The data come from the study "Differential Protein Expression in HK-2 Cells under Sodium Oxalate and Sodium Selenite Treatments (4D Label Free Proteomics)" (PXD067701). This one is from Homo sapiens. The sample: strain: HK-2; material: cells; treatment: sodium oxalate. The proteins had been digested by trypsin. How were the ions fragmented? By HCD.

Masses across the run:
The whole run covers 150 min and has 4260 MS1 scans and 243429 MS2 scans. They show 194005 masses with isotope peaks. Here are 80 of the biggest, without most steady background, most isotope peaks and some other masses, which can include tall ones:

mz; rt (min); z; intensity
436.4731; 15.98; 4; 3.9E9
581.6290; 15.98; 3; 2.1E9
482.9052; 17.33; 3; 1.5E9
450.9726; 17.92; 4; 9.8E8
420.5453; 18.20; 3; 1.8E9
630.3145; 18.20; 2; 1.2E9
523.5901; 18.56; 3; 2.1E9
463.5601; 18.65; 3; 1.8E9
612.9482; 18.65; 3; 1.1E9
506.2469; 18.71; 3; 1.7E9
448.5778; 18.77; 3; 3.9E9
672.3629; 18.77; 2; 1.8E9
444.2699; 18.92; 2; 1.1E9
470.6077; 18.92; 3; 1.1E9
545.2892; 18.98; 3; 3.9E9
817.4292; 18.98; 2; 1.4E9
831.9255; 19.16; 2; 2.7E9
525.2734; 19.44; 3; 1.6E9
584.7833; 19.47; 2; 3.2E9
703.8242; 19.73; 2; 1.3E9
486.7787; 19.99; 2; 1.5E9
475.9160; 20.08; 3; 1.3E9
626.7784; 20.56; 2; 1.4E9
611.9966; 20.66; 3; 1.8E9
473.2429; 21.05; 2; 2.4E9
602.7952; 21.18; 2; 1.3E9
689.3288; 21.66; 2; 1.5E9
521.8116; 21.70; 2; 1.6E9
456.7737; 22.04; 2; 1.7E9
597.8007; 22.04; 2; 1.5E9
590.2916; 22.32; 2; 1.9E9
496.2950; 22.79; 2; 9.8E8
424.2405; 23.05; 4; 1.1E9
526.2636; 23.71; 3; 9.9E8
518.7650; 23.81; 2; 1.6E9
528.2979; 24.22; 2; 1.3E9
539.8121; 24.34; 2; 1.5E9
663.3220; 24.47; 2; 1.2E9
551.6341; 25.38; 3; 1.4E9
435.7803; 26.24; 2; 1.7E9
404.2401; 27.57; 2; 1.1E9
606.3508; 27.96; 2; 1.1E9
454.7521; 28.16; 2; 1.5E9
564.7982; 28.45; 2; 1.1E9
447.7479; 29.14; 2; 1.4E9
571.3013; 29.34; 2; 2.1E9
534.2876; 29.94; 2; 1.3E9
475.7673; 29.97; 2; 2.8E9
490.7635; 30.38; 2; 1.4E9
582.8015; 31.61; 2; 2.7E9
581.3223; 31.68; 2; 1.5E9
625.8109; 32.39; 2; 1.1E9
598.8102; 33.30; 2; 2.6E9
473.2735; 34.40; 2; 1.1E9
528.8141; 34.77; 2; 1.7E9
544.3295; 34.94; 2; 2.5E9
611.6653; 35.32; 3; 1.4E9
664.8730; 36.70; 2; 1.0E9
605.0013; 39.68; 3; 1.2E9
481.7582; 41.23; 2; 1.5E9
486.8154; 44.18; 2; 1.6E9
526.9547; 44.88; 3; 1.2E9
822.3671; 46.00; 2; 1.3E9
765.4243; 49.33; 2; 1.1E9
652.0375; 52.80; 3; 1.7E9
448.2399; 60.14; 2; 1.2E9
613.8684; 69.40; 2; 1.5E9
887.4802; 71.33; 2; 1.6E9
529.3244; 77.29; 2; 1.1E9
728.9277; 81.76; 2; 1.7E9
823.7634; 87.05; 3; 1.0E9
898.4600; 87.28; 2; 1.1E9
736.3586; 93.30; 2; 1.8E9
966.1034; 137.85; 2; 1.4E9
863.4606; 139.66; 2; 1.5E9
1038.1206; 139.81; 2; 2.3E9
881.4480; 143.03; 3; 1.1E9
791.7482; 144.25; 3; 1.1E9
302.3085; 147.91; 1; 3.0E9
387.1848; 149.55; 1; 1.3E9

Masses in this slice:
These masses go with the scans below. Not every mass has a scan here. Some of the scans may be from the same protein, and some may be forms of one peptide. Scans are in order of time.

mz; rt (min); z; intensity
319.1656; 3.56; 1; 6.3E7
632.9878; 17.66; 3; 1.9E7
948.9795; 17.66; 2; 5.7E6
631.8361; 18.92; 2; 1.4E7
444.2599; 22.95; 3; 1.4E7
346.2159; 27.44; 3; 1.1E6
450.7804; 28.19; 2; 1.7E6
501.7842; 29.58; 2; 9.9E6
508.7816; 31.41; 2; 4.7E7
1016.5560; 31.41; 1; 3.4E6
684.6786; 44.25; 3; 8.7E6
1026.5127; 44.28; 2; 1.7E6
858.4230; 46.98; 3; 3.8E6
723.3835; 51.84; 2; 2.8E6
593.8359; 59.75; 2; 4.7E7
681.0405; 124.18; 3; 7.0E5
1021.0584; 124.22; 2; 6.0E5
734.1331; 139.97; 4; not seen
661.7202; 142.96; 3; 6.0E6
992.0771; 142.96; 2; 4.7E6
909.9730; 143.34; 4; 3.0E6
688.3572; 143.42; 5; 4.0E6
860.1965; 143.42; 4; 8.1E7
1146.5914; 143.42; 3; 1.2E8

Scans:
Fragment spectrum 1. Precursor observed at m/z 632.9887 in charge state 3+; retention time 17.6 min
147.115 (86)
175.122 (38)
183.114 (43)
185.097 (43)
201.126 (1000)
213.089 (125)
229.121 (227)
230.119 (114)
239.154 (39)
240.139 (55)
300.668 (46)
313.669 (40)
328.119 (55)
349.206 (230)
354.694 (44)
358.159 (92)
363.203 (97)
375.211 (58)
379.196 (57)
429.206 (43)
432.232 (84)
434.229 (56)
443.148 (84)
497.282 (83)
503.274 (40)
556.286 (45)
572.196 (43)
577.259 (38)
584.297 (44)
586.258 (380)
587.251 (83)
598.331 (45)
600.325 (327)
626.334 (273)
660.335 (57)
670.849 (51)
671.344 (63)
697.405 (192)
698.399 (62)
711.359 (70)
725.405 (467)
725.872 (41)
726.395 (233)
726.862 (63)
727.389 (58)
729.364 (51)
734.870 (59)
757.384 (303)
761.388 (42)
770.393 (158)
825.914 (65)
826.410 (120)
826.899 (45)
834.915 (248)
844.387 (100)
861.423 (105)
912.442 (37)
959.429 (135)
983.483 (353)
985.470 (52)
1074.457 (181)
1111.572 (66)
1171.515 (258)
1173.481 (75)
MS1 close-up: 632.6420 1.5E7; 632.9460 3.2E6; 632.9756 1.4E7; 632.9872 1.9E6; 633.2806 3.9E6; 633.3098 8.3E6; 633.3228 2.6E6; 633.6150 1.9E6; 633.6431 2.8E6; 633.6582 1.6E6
Top candidate: DIEAQTQKPEPPESAEK
Reliability: 0.99
Protein: Phostensin (PPP1R18, Q6NYC8)
Peak assignments: {"y1": 147.115, "y4": 434.229, "y6": 660.335, "y7": 757.384, "y7 2+": 379.196, "y9": 983.483, "y10": 1111.572, "y10 2+": 556.286, "y12 2+": 670.849, "y13 2+": 734.870, "y14 2+": 770.393, "y15 2+": 834.915, "b2": 229.121, "b3": 358.159, "b4": 429.206, "y13-H2O 2+": 725.872, "y14-H2O 2+": 761.388, "y15-H2O 2+": 825.914, "y15-NH3 2+": 826.410, "a2": 201.126}
Further peaks fit a co-eluting peptide: KRPDEVPDDDEPAGPMK/3 at m/z 632.64, with y3 375.211, y4 432.232, y6 600.325, b5 626.334, b6 725.405, y7 729.364, y9 959.429, y10 1074.457

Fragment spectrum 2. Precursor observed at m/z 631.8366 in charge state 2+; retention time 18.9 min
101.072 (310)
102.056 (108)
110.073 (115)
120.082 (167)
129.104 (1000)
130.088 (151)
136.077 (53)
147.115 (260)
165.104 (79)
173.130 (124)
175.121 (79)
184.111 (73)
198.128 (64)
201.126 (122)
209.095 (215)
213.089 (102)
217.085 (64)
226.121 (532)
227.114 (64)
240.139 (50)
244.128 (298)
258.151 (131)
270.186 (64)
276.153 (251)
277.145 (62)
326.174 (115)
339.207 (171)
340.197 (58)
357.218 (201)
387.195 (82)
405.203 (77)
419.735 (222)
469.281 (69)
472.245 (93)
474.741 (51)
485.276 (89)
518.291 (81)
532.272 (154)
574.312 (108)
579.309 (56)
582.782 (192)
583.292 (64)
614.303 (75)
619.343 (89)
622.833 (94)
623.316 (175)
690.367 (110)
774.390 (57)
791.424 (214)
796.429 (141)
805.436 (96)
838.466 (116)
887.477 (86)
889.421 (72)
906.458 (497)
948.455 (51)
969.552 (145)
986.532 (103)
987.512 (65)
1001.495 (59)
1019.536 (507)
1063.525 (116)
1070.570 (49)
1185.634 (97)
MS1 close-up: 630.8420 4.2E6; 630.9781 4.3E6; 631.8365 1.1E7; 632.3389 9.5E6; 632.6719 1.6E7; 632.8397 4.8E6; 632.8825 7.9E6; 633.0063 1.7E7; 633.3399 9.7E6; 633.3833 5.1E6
Top candidate: no peptide assigned

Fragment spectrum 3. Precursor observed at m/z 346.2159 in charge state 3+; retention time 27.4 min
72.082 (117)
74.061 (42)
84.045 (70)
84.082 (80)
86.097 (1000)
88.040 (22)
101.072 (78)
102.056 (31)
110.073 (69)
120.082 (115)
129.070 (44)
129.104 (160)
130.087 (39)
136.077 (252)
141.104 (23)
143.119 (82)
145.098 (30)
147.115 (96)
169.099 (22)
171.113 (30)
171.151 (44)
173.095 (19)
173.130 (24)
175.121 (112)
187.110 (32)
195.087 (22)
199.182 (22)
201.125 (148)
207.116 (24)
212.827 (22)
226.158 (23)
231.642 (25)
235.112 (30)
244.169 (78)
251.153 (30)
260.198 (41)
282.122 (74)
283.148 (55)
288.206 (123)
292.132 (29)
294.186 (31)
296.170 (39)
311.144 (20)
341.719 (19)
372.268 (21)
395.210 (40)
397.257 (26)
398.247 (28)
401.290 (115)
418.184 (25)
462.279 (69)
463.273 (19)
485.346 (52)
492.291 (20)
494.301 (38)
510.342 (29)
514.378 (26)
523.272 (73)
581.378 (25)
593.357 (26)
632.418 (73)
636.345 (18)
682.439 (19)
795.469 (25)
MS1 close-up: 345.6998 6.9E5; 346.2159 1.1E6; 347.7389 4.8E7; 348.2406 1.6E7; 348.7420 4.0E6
Top candidate: IGAYFLKPK
Reliability: 0.99
Protein: WD repeat-containing protein 36 (WDR36, Q8NI36)
Peak assignments: {"y1": 147.115, "y1 2+": 74.061, "y2": 244.169, "y3": 372.268, "y4": 485.346, "y5": 632.418, "y6": 795.469, "y6 2+": 398.247, "y8 2+": 462.279, "b2": 171.113, "y1-H2O": 129.104, "y1-NH3": 130.087, "y2-H2O": 226.158, "a2": 143.119, "internal-AY-CO": 207.116, "internal-AY": 235.112, "internal-YF-CO": 283.148, "internal-GAY": 292.132, "internal-YF": 311.144, "immonium K-NH3": 84.082, "immonium L/I": 86.097, "immonium F": 120.082, "immonium Y": 136.077}

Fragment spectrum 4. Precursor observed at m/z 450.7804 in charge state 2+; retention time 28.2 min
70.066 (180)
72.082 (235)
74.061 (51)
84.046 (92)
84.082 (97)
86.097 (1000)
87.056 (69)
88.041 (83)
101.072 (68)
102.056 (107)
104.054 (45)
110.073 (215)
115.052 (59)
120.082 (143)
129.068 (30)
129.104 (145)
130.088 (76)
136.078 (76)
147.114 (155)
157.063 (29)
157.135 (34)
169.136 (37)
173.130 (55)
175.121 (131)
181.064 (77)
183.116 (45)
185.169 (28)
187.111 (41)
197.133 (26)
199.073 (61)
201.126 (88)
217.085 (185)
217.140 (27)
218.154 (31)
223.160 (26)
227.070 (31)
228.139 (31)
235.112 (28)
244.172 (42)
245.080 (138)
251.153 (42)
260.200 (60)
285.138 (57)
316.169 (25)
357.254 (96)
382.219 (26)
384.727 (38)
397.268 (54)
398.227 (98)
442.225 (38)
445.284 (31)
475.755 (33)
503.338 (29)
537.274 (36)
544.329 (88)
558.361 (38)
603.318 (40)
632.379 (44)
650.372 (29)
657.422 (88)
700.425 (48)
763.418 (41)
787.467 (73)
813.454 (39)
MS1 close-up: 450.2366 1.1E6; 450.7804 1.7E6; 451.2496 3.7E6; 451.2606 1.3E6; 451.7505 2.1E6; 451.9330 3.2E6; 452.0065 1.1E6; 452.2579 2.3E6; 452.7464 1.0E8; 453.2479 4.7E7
Top candidate: LSTIEPLK
Reliability: 0.65
Lower-ranked matches: ISTLEPLK, 0.30
I/L variants: identical fragment masses.
Protein: Acidic leucine-rich nuclear phosphoprotein 32 family member A (ANP32A, P39687) (or a close relative)
Peak assignments, taking the likeliest candidate: {"y1": 147.114, "y2": 260.200, "y3": 357.254, "y6": 700.425, "y7": 787.467, "b2": 201.126, "y1-H2O": 129.104, "y1-NH3": 130.088, "b2-H2O": 183.116, "a2": 173.130, "immonium P": 70.066, "immonium T": 74.061, "immonium E-H2O": 84.046, "immonium K-NH3": 84.082, "immonium L/I": 86.097, "immonium E": 102.056}

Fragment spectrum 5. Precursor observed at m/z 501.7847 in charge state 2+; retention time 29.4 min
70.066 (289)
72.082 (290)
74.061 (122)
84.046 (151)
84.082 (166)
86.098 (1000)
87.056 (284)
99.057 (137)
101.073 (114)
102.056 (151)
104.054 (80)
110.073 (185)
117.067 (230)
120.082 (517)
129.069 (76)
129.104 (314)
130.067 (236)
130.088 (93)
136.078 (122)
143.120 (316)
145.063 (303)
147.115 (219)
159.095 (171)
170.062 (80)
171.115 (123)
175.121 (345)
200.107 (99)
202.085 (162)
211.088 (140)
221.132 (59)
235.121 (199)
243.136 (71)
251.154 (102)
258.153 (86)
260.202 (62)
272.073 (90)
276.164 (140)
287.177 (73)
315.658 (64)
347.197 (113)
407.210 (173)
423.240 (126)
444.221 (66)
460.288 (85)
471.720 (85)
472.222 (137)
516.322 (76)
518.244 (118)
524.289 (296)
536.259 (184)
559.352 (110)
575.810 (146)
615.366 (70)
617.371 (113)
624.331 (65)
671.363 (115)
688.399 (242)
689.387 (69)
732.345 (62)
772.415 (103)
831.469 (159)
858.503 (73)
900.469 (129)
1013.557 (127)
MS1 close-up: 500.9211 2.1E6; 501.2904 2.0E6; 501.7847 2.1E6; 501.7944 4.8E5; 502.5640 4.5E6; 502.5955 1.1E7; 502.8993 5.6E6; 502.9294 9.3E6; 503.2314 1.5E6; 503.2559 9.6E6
Top candidate: SGGLEVLAEK
Reliability: 0.99
Protein: Acidic leucine-rich nuclear phosphoprotein 32 family member A (ANP32A, P39687) (or a close relative)
Peak assignments: {"y1": 147.115, "y3": 347.197, "y5": 559.352, "y6": 688.399, "y8": 858.503, "b2": 145.063, "b3": 202.085, "y1-H2O": 129.104, "y1-NH3": 130.088, "a2": 117.067, "immonium V": 72.082, "immonium E-H2O": 84.046, "immonium K-NH3": 84.082, "immonium L/I": 86.098, "immonium E": 102.056}

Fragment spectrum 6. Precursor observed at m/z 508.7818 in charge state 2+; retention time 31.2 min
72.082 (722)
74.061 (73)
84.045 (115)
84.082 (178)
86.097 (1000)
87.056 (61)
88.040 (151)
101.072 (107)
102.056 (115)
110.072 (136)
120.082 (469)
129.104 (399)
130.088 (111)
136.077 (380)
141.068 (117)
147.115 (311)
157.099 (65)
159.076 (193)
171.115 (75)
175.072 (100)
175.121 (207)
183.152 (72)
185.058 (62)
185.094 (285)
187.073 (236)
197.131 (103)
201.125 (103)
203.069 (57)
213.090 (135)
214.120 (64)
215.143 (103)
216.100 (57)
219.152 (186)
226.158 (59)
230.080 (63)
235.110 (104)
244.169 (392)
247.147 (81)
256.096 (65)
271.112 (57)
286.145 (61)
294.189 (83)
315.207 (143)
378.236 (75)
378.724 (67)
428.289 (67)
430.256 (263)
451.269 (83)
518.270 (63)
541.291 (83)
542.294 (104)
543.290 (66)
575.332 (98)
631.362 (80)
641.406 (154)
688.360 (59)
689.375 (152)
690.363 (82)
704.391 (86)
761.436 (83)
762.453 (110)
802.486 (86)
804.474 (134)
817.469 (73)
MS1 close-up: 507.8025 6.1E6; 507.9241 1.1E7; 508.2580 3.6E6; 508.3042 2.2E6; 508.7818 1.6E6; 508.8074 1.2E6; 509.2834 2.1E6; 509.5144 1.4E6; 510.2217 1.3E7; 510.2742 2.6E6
Top candidate: DPYNVLAPK
Reliability: 0.99
Protein: Cytochrome c oxidase subunit 5B, mitochondrial (COX5B, P10606)
Peak assignments: {"y1": 147.115, "y2": 244.169, "y3": 315.207, "y4": 428.289, "y6": 641.406, "y7": 804.474, "y8 2+": 451.269, "b2": 213.090, "y1-H2O": 129.104, "y1-NH3": 130.088, "y2-H2O": 226.158, "a1": 88.040, "a2": 185.094, "internal-NV": 214.120, "immonium V": 72.082, "immonium K-NH3": 84.082, "immonium L/I": 86.097, "immonium N": 87.056, "immonium Y": 136.077}

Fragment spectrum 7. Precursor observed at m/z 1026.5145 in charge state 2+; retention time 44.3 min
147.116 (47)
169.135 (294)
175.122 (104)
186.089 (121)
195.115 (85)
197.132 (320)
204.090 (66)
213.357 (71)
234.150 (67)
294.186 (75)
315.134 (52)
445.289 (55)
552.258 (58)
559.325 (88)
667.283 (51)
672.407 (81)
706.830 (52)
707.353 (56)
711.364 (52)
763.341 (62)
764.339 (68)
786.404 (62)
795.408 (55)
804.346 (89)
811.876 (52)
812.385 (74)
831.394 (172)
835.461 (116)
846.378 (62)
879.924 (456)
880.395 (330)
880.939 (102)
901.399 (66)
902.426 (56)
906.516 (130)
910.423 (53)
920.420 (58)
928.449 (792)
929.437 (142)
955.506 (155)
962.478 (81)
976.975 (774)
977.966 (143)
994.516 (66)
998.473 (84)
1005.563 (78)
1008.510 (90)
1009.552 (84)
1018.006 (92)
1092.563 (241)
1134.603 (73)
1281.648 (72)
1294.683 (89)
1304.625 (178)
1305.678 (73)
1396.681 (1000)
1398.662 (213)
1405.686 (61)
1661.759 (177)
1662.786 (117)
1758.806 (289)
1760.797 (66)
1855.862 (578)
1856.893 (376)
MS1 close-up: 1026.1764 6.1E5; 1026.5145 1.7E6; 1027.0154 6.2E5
Top candidate: VPPPPMEPDHPFYSNISK
Reliability: 0.90
Protein: Phosphoglycerate mutase 1 (PGAM1, P18669) (or a close relative)
Peak assignments: {"y1": 147.116, "y2": 234.150, "y6": 711.364, "y8": 955.506, "y9": 1092.563, "y11": 1304.625, "y14": 1661.759, "y14 2+": 831.394, "y15": 1758.806, "y15 2+": 879.924, "y16": 1855.862, "y16 2+": 928.449, "y17 2+": 976.975, "b2": 197.132, "b3": 294.186, "b16-NH3 2+": 901.399, "a2": 169.135, "parent-NH3 2+": 1018.006, "internal-PP": 195.115, "internal-PPPME": 552.258, "internal-PPMEPD": 667.283}

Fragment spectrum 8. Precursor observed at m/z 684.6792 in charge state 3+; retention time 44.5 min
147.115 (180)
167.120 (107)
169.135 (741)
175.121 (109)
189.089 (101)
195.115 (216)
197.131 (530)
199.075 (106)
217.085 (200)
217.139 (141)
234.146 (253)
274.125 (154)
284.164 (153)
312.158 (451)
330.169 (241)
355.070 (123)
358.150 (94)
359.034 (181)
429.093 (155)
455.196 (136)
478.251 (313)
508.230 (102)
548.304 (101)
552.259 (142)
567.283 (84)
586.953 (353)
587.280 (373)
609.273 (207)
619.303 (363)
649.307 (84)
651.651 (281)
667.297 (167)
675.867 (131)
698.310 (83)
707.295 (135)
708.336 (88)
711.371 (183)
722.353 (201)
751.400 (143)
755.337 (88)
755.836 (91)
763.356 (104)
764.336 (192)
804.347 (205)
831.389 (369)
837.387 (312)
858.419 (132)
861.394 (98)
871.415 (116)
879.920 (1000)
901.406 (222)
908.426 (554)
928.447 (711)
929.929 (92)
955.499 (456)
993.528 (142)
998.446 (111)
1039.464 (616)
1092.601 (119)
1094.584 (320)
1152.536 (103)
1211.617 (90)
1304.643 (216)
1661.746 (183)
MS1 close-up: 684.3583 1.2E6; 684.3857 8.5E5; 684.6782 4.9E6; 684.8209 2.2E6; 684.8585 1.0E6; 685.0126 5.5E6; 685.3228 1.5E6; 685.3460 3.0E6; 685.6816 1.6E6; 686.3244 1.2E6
Same neutral mass as scan 7, at another charge and at about the same time. The peaks in common include scan 7's y2, y6, y8, y11, y14, y14 2+, y15 2+ and y16 2+.
Top candidate: VPPPPMEPDHPFYSNISK
Reliability: 0.99
Protein: Phosphoglycerate mutase 1 (PGAM1, P18669) (or a close relative)
Peak assignments: {"y1": 147.115, "y2": 234.146, "y5": 548.304, "y6": 711.371, "y7": 858.419, "y8": 955.499, "y8 2+": 478.251, "y11": 1304.643, "y14": 1661.746, "y14 2+": 831.389, "y15 2+": 879.920, "y16 2+": 928.447, "y16 3+": 619.303, "y17 3+": 651.651, "b2": 197.131, "y12-H2O 2+": 708.336, "y15-NH3 2+": 871.415, "b16-NH3 2+": 901.406, "a2": 169.135, "internal-PPME": 455.196, "internal-PFYSN": 609.273, "internal-PPPPME": 649.307, "internal-PFYSNI": 722.353}

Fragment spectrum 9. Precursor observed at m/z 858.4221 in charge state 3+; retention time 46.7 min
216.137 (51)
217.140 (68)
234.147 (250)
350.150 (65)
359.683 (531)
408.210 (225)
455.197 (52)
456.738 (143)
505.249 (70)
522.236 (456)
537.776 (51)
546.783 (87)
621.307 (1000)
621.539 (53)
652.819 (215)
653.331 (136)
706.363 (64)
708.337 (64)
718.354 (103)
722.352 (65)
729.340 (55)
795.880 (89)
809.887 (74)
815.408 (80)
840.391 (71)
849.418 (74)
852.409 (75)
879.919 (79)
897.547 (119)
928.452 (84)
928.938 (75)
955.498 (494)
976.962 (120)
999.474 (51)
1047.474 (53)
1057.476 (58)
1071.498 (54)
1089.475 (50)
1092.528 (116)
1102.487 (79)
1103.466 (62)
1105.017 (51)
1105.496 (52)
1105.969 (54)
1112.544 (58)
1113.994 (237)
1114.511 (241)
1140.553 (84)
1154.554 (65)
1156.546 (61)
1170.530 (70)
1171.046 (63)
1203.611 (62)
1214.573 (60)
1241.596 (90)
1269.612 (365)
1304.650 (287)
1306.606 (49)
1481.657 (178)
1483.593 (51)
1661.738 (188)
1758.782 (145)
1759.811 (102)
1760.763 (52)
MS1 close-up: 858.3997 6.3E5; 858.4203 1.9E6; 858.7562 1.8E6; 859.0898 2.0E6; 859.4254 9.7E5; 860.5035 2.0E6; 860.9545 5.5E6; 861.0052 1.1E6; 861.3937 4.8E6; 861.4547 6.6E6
Compared with scan 8, the neutral mass is about 521.23 Da heavier. Shared peaks include that scan's y2, y8, y11, y14, y15 2+ and y16 2+. Shifted by that mass: that scan's b2 to 718.354 (b6 here).
Top candidate: RSYDVPPPPMEPDHPFYSNISK
Reliability: 0.99
Protein: Phosphoglycerate mutase 1 (PGAM1, P18669) (or a close relative)
Peak assignments: {"y2": 234.147, "y8": 955.498, "y9": 1092.528, "y9 2+": 546.783, "y11": 1304.650, "y11 2+": 652.819, "y14": 1661.738, "y15": 1758.782, "y15 2+": 879.919, "y16 2+": 928.452, "y17 2+": 976.962, "b4": 522.236, "b5": 621.307, "b6": 718.354, "b6 2+": 359.683, "b7": 815.408, "b7 2+": 408.210, "b8 2+": 456.738, "b9 2+": 505.249, "b10": 1140.553, "b11": 1269.612, "b13": 1481.657, "b14 2+": 809.887, "b19 2+": 1113.994, "b20 2+": 1170.530, "y2-H2O": 216.137, "y9-H2O 2+": 537.776, "y12-H2O 2+": 708.337, "y20-H2O 2+": 1156.546, "b19-H2O 2+": 1105.017, "b19-NH3 2+": 1105.496, "parent-H2O 3+": 852.409, "internal-PDH": 350.150, "internal-PPME": 455.197, "internal-PFYSNI": 722.352}

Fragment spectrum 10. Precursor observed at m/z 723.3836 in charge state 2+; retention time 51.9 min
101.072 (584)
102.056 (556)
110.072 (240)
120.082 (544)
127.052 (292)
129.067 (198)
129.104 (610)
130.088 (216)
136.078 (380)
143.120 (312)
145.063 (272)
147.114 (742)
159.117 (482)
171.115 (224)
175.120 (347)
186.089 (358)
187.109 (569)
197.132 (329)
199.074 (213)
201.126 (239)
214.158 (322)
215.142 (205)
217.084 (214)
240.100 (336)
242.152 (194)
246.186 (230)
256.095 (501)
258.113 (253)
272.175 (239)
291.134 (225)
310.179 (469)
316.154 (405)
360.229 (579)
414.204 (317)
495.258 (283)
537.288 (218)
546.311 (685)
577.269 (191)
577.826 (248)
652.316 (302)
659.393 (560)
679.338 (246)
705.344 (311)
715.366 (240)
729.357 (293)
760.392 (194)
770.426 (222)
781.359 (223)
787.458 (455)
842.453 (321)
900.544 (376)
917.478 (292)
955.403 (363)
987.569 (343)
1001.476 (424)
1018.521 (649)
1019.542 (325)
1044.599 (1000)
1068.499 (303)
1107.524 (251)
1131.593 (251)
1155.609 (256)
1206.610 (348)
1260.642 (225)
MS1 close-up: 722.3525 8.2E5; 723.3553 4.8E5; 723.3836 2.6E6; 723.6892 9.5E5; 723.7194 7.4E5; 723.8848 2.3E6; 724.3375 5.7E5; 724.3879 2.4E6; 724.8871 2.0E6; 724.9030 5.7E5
Top candidate: GSEQGSLQLWNVK
Reliability: 0.99
Protein: WD repeat-containing protein 36 (WDR36, Q8NI36)
Peak assignments: {"y1": 147.114, "y2": 246.186, "y3": 360.229, "y4": 546.311, "y5": 659.393, "y6": 787.458, "y7": 900.544, "y8": 987.569, "y9": 1044.599, "b2": 145.063, "y1-H2O": 129.104, "y1-NH3": 130.088, "y6-NH3": 770.426, "y10-H2O 2+": 577.826, "b2-H2O": 127.052, "b3-H2O": 256.095, "immonium Q": 101.072, "immonium E": 102.056}

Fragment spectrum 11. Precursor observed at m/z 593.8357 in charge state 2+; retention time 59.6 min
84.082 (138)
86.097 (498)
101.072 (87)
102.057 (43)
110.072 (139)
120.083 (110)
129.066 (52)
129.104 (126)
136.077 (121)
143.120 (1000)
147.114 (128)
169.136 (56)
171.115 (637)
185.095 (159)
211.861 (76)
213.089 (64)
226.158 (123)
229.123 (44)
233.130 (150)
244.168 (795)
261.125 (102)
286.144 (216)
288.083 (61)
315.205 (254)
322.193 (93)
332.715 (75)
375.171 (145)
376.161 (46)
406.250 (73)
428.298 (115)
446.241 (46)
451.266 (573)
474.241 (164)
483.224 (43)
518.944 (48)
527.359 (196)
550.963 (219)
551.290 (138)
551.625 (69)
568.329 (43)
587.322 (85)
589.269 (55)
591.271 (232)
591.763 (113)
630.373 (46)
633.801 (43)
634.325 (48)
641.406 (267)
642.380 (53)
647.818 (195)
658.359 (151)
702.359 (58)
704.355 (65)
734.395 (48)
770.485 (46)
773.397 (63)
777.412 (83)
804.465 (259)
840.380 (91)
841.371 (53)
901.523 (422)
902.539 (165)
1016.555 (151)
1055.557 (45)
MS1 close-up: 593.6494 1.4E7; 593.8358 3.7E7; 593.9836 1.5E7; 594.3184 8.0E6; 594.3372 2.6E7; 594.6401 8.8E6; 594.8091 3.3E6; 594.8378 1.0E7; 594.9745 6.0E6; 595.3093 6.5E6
Against scan 6, the neutral mass is about 170.11 Da heavier. Recurring here: that scan's y1, y2, y3, y4, y6, y7 and y8 2+.
Top candidate: GLDPYNVLAPK
Reliability: 0.99
Protein: Cytochrome c oxidase subunit 5B, mitochondrial (COX5B, P10606)
Peak assignments: {"y1": 147.114, "y2": 244.168, "y3": 315.205, "y4": 428.298, "y5": 527.359, "y6": 641.406, "y7": 804.465, "y8": 901.523, "y8 2+": 451.266, "y9": 1016.555, "b2": 171.115, "b3": 286.144, "y1-H2O": 129.104, "y2-H2O": 226.158, "a2": 143.120, "internal-DP-CO": 185.095, "internal-DP": 213.089, "internal-LD": 229.123, "internal-PY-CO": 233.130, "internal-PY": 261.125, "internal-PYN": 375.171, "internal-PYNV": 474.241, "internal-PYNVL": 587.322, "internal-PYNVLA": 658.359, "immonium K-NH3": 84.082, "immonium L/I": 86.097, "immonium Y": 136.077}

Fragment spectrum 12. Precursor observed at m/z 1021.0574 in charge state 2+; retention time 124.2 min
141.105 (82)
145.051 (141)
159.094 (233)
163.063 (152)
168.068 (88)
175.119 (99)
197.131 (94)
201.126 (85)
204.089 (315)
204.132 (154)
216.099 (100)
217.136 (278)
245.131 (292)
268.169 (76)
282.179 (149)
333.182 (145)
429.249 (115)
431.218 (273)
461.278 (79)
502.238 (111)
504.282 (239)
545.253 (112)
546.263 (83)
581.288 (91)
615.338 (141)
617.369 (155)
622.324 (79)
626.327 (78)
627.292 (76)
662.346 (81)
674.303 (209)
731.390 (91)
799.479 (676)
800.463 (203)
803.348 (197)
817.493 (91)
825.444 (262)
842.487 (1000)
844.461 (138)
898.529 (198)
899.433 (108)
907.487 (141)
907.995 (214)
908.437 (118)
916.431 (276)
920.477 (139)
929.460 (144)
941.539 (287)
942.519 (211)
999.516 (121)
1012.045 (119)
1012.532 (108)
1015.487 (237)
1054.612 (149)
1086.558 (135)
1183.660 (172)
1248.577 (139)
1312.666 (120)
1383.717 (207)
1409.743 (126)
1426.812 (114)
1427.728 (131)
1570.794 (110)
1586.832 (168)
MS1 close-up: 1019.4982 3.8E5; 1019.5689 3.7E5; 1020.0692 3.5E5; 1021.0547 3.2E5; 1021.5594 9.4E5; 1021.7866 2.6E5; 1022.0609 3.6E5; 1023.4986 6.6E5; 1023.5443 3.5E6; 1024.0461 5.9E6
Top candidate: ALPFWNEEIVPQIK[Carbamyl]EGK
Reliability: 0.90
Protein: Phosphoglycerate mutase 1 (PGAM1, P18669) (or a close relative)
Peak assignments: {"y2": 204.132, "y3": 333.182, "y4": 504.282, "y5": 617.369, "y7": 842.487, "y8": 941.539, "y9": 1054.612, "y10": 1183.660, "b3": 282.179, "b4": 429.249, "b5": 615.338, "y7-NH3": 825.444, "y12-NH3": 1409.743, "y15-NH3 2+": 920.477, "parent-H2O 2+": 1012.045, "parent-NH3 2+": 1012.532, "internal-PFWN": 545.253, "immonium W": 159.094}

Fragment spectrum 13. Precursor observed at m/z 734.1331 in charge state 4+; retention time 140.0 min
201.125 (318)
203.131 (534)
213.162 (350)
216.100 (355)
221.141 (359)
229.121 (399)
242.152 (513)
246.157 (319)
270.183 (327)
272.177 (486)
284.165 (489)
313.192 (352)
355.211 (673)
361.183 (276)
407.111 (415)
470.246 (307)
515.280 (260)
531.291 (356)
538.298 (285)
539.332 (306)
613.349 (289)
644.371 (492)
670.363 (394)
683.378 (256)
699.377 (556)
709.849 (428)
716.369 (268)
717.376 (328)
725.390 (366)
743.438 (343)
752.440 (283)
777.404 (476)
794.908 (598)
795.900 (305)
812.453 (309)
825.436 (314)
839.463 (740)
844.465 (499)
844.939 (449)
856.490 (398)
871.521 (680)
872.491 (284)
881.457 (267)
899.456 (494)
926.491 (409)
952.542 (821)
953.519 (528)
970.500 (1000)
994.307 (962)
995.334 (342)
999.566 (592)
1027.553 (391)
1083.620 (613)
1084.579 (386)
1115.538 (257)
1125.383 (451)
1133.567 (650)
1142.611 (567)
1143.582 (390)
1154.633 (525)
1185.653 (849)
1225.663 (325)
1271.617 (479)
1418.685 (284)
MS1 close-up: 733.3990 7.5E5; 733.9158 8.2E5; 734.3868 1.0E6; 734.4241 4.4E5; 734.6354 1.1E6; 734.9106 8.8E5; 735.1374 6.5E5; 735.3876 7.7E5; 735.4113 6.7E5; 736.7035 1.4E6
Top candidate: IGALQEASEAYLVGLFEDTNLC[Carbamidomethyl]AIHAK
Reliability: 0.99
Protein: Histone H3.3 (H3-3A, P84243)
Peak assignments: {"y3": 355.211, "y5": 539.332, "y6": 699.377, "y7": 812.453, "y8": 926.491, "y9": 1027.553, "y11": 1271.617, "y12": 1418.685, "y12 2+": 709.849, "y14 2+": 794.908, "b3": 242.152, "b7": 683.378, "b9": 899.456, "b10": 970.500, "b11": 1133.567, "y2-NH3": 201.125, "b9-H2O": 881.457, "b11-H2O": 1115.538, "internal-LVG": 270.183, "internal-ALQ": 313.192}

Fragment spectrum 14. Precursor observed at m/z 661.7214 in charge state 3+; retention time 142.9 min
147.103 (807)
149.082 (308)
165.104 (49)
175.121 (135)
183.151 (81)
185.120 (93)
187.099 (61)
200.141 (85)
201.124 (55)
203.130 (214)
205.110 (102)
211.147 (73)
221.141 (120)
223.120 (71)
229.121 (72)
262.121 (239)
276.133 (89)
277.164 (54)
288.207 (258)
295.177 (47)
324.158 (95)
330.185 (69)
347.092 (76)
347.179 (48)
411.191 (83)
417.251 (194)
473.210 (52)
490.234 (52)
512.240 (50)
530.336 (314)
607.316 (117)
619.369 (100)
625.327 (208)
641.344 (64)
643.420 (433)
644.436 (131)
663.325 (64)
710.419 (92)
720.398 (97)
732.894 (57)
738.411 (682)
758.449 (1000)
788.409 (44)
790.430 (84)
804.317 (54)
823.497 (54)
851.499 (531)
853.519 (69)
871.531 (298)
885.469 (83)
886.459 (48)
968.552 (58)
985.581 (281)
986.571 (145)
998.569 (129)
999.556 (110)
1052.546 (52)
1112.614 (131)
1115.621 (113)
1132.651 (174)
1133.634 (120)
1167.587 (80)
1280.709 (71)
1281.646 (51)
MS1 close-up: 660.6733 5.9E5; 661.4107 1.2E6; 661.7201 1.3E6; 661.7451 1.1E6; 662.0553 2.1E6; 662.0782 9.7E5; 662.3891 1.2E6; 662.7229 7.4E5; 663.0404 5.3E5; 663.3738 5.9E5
Top candidate: IPPESTLIFNIDLLEIR
Reliability: 0.99
Protein: Peptidyl-prolyl cis-trans isomerase FKBP14 (FKBP14, Q9NWM8)
Peak assignments: {"y1": 175.121, "y2": 288.207, "y3": 417.251, "y4": 530.336, "y5": 643.420, "y6": 758.449, "y7": 871.531, "y8": 985.581, "y9": 1132.651, "b2": 211.147, "b6": 625.327, "b7": 738.411, "b8": 851.499, "b9": 998.569, "b10": 1112.614, "y7-H2O": 853.519, "y8-NH3": 968.552, "y9-NH3": 1115.621, "b6-H2O": 607.316, "b7-H2O": 720.398, "a2": 183.151, "a7": 710.419, "internal-ID-CO": 201.124, "internal-ID": 229.121, "internal-FN": 262.121, "internal-PPE": 324.158, "internal-PPES": 411.191, "internal-FNID": 490.234, "internal-PPEST": 512.240}

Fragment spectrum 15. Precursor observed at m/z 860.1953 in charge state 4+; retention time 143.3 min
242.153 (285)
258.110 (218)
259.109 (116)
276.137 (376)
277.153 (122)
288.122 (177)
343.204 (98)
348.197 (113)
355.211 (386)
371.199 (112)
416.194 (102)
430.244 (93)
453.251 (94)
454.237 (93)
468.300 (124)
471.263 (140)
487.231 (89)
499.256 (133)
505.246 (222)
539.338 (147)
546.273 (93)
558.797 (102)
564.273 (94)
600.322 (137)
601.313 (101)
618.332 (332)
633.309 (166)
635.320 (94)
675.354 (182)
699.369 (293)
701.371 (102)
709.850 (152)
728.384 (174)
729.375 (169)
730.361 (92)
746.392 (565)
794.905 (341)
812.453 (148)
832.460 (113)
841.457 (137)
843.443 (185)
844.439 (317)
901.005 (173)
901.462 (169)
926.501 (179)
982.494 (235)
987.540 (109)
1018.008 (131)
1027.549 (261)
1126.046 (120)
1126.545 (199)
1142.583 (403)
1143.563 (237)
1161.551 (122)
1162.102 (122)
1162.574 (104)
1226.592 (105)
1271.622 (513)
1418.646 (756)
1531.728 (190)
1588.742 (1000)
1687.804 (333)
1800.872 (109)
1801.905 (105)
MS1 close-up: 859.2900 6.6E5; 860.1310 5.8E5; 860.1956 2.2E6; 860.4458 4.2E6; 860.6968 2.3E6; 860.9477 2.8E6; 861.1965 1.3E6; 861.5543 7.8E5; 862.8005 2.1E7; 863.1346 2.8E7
Against scan 13, this peptide measures about 504.25 Da heavier. Shared peaks include that scan's y5, y6, y7, y8, y9, y11, y12 2+ and y14 2+. Shifted by that mass: scan 13's b3 to 746.392 (b8 here).
Top candidate: FQSAAIGALQEASEAYLVGLFEDTNLC[Carbamidomethyl]AIHAK
Reliability: 0.99
Protein: Histone H3.3 (H3-3A, P84243)
Peak assignments: {"y3": 355.211, "y4": 468.300, "y5": 539.338, "y6": 699.369, "y7": 812.453, "y8": 926.501, "y9": 1027.549, "y10": 1142.583, "y11": 1271.622, "y12 2+": 709.850, "y14 2+": 794.905, "y15 2+": 844.439, "b2": 276.137, "b5": 505.246, "b6": 618.332, "b7": 675.354, "b8": 746.392, "b10": 987.540, "b2-NH3": 259.109, "b4-H2O": 416.194, "b5-H2O": 487.231, "b6-H2O": 600.322, "b6-NH3": 601.313, "b8-H2O": 728.384, "b8-NH3": 729.375, "b9-H2O": 841.457, "internal-LQ": 242.153, "internal-QE": 258.110, "internal-EAS": 288.122, "internal-SAAI": 343.204, "internal-AYL": 348.197, "internal-LQE": 371.199}

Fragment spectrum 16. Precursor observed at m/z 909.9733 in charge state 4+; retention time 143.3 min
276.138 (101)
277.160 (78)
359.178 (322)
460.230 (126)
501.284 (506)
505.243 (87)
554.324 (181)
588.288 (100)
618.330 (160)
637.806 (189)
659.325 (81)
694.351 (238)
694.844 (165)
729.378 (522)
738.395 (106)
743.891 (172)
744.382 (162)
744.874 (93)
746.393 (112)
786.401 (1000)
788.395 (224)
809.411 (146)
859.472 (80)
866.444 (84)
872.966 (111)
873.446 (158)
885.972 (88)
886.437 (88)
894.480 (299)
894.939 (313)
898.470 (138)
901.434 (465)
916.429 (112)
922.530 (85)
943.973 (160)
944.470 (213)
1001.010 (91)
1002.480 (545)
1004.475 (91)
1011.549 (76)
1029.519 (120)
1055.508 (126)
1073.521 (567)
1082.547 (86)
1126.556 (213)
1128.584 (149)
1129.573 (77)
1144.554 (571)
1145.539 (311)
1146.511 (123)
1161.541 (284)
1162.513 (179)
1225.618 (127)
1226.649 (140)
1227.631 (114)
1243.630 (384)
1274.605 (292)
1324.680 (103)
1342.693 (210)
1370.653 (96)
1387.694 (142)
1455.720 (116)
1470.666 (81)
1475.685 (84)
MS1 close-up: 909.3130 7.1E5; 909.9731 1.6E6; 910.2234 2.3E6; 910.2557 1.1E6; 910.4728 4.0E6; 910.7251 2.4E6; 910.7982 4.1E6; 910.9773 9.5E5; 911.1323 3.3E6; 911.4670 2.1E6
Top candidate: FQSAAIGALQEASEAYLVGLFEDTNLC[Carbamidomethyl]AIHAK[Carbamyl]R
Reliability: 0.30
Protein: Histone H3.3 (H3-3A, P84243), if the peptide is right
Peak assignments: {"y4": 554.324, "y7": 898.470, "y8": 1011.549, "y10": 1226.649, "y13 2+": 809.411, "y16 2+": 943.973, "y20 3+": 788.395, "y21 2+": 1225.618, "b2": 276.138, "b5": 505.243, "b6": 618.330, "b8": 746.393, "b9": 859.472, "y18-NH3 2+": 1073.521, "y16 2+ M+1": 944.470}

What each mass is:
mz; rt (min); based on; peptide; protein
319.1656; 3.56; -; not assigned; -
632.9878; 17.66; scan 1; DIEAQTQKPEPPESAEK; PPP1R18
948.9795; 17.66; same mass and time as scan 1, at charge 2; DIEAQTQKPEPPESAEK; PPP1R18
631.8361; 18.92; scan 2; not assigned; -
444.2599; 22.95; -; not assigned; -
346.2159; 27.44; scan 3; IGAYFLKPK; WDR36
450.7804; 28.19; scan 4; LSTIEPLK (I or L uncertain); ANP32A (or a close relative)
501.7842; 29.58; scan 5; SGGLEVLAEK; ANP32A (or a close relative)
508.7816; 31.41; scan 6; DPYNVLAPK; COX5B
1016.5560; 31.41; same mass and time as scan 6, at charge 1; DPYNVLAPK; COX5B
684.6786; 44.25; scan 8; VPPPPMEPDHPFYSNISK; PGAM1 (or a close relative)
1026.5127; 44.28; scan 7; VPPPPMEPDHPFYSNISK; PGAM1 (or a close relative)
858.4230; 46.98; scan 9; RSYDVPPPPMEPDHPFYSNISK; PGAM1 (or a close relative)
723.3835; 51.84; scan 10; GSEQGSLQLWNVK; WDR36
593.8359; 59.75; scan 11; GLDPYNVLAPK; COX5B
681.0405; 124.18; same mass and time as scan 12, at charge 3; ALPFWNEEIVPQIK[Carbamyl]EGK; PGAM1 (or a close relative)
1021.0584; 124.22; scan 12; ALPFWNEEIVPQIK[Carbamyl]EGK; PGAM1 (or a close relative)
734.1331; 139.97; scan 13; IGALQEASEAYLVGLFEDTNLC[Carbamidomethyl]AIHAK; H3-3A
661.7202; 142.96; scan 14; IPPESTLIFNIDLLEIR; FKBP14
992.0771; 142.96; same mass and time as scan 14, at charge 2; IPPESTLIFNIDLLEIR; FKBP14
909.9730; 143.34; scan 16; FQSAAIGALQEASEAYLVGLFEDTNLC[Carbamidomethyl]AIHAK[Carbamyl]R (only a guess); H3-3A, if the peptide is right
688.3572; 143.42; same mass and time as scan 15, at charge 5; FQSAAIGALQEASEAYLVGLFEDTNLC[Carbamidomethyl]AIHAK; H3-3A
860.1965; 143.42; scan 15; FQSAAIGALQEASEAYLVGLFEDTNLC[Carbamidomethyl]AIHAK; H3-3A
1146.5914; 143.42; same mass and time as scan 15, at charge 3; FQSAAIGALQEASEAYLVGLFEDTNLC[Carbamidomethyl]AIHAK; H3-3A

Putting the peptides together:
- Scans 3 and 10: 2 peptides of WD repeat-containing protein 36 (WDR36, Q8NI36). These scans cover residues 167-179 and 424-432 of its 895 residues.
- Scans 4 and 5: 2 peptides of Acidic leucine-rich nuclear phosphoprotein 32 family member A (ANP32A, P39687). These scans cover residues 77-86 and 103-110 of its 249 residues. Each could also come from a close relative.
- Scans 6 and 11: 2 peptides of Cytochrome c oxidase subunit 5B, mitochondrial (COX5B, P10606). These scans cover residues 58-68 of its 129 residues.
- Scans 7, 8, 9 and 12: 3 peptides of Phosphoglycerate mutase 1 (PGAM1, P18669). These scans cover residues 117-138 and 163-179 of its 254 residues. Each could also come from a close relative.
- Scans 13 and 15: 2 peptides of Histone H3.3 (H3-3A, P84243). These scans cover residues 85-116 of its 136 residues. Scan 16 may belong here too.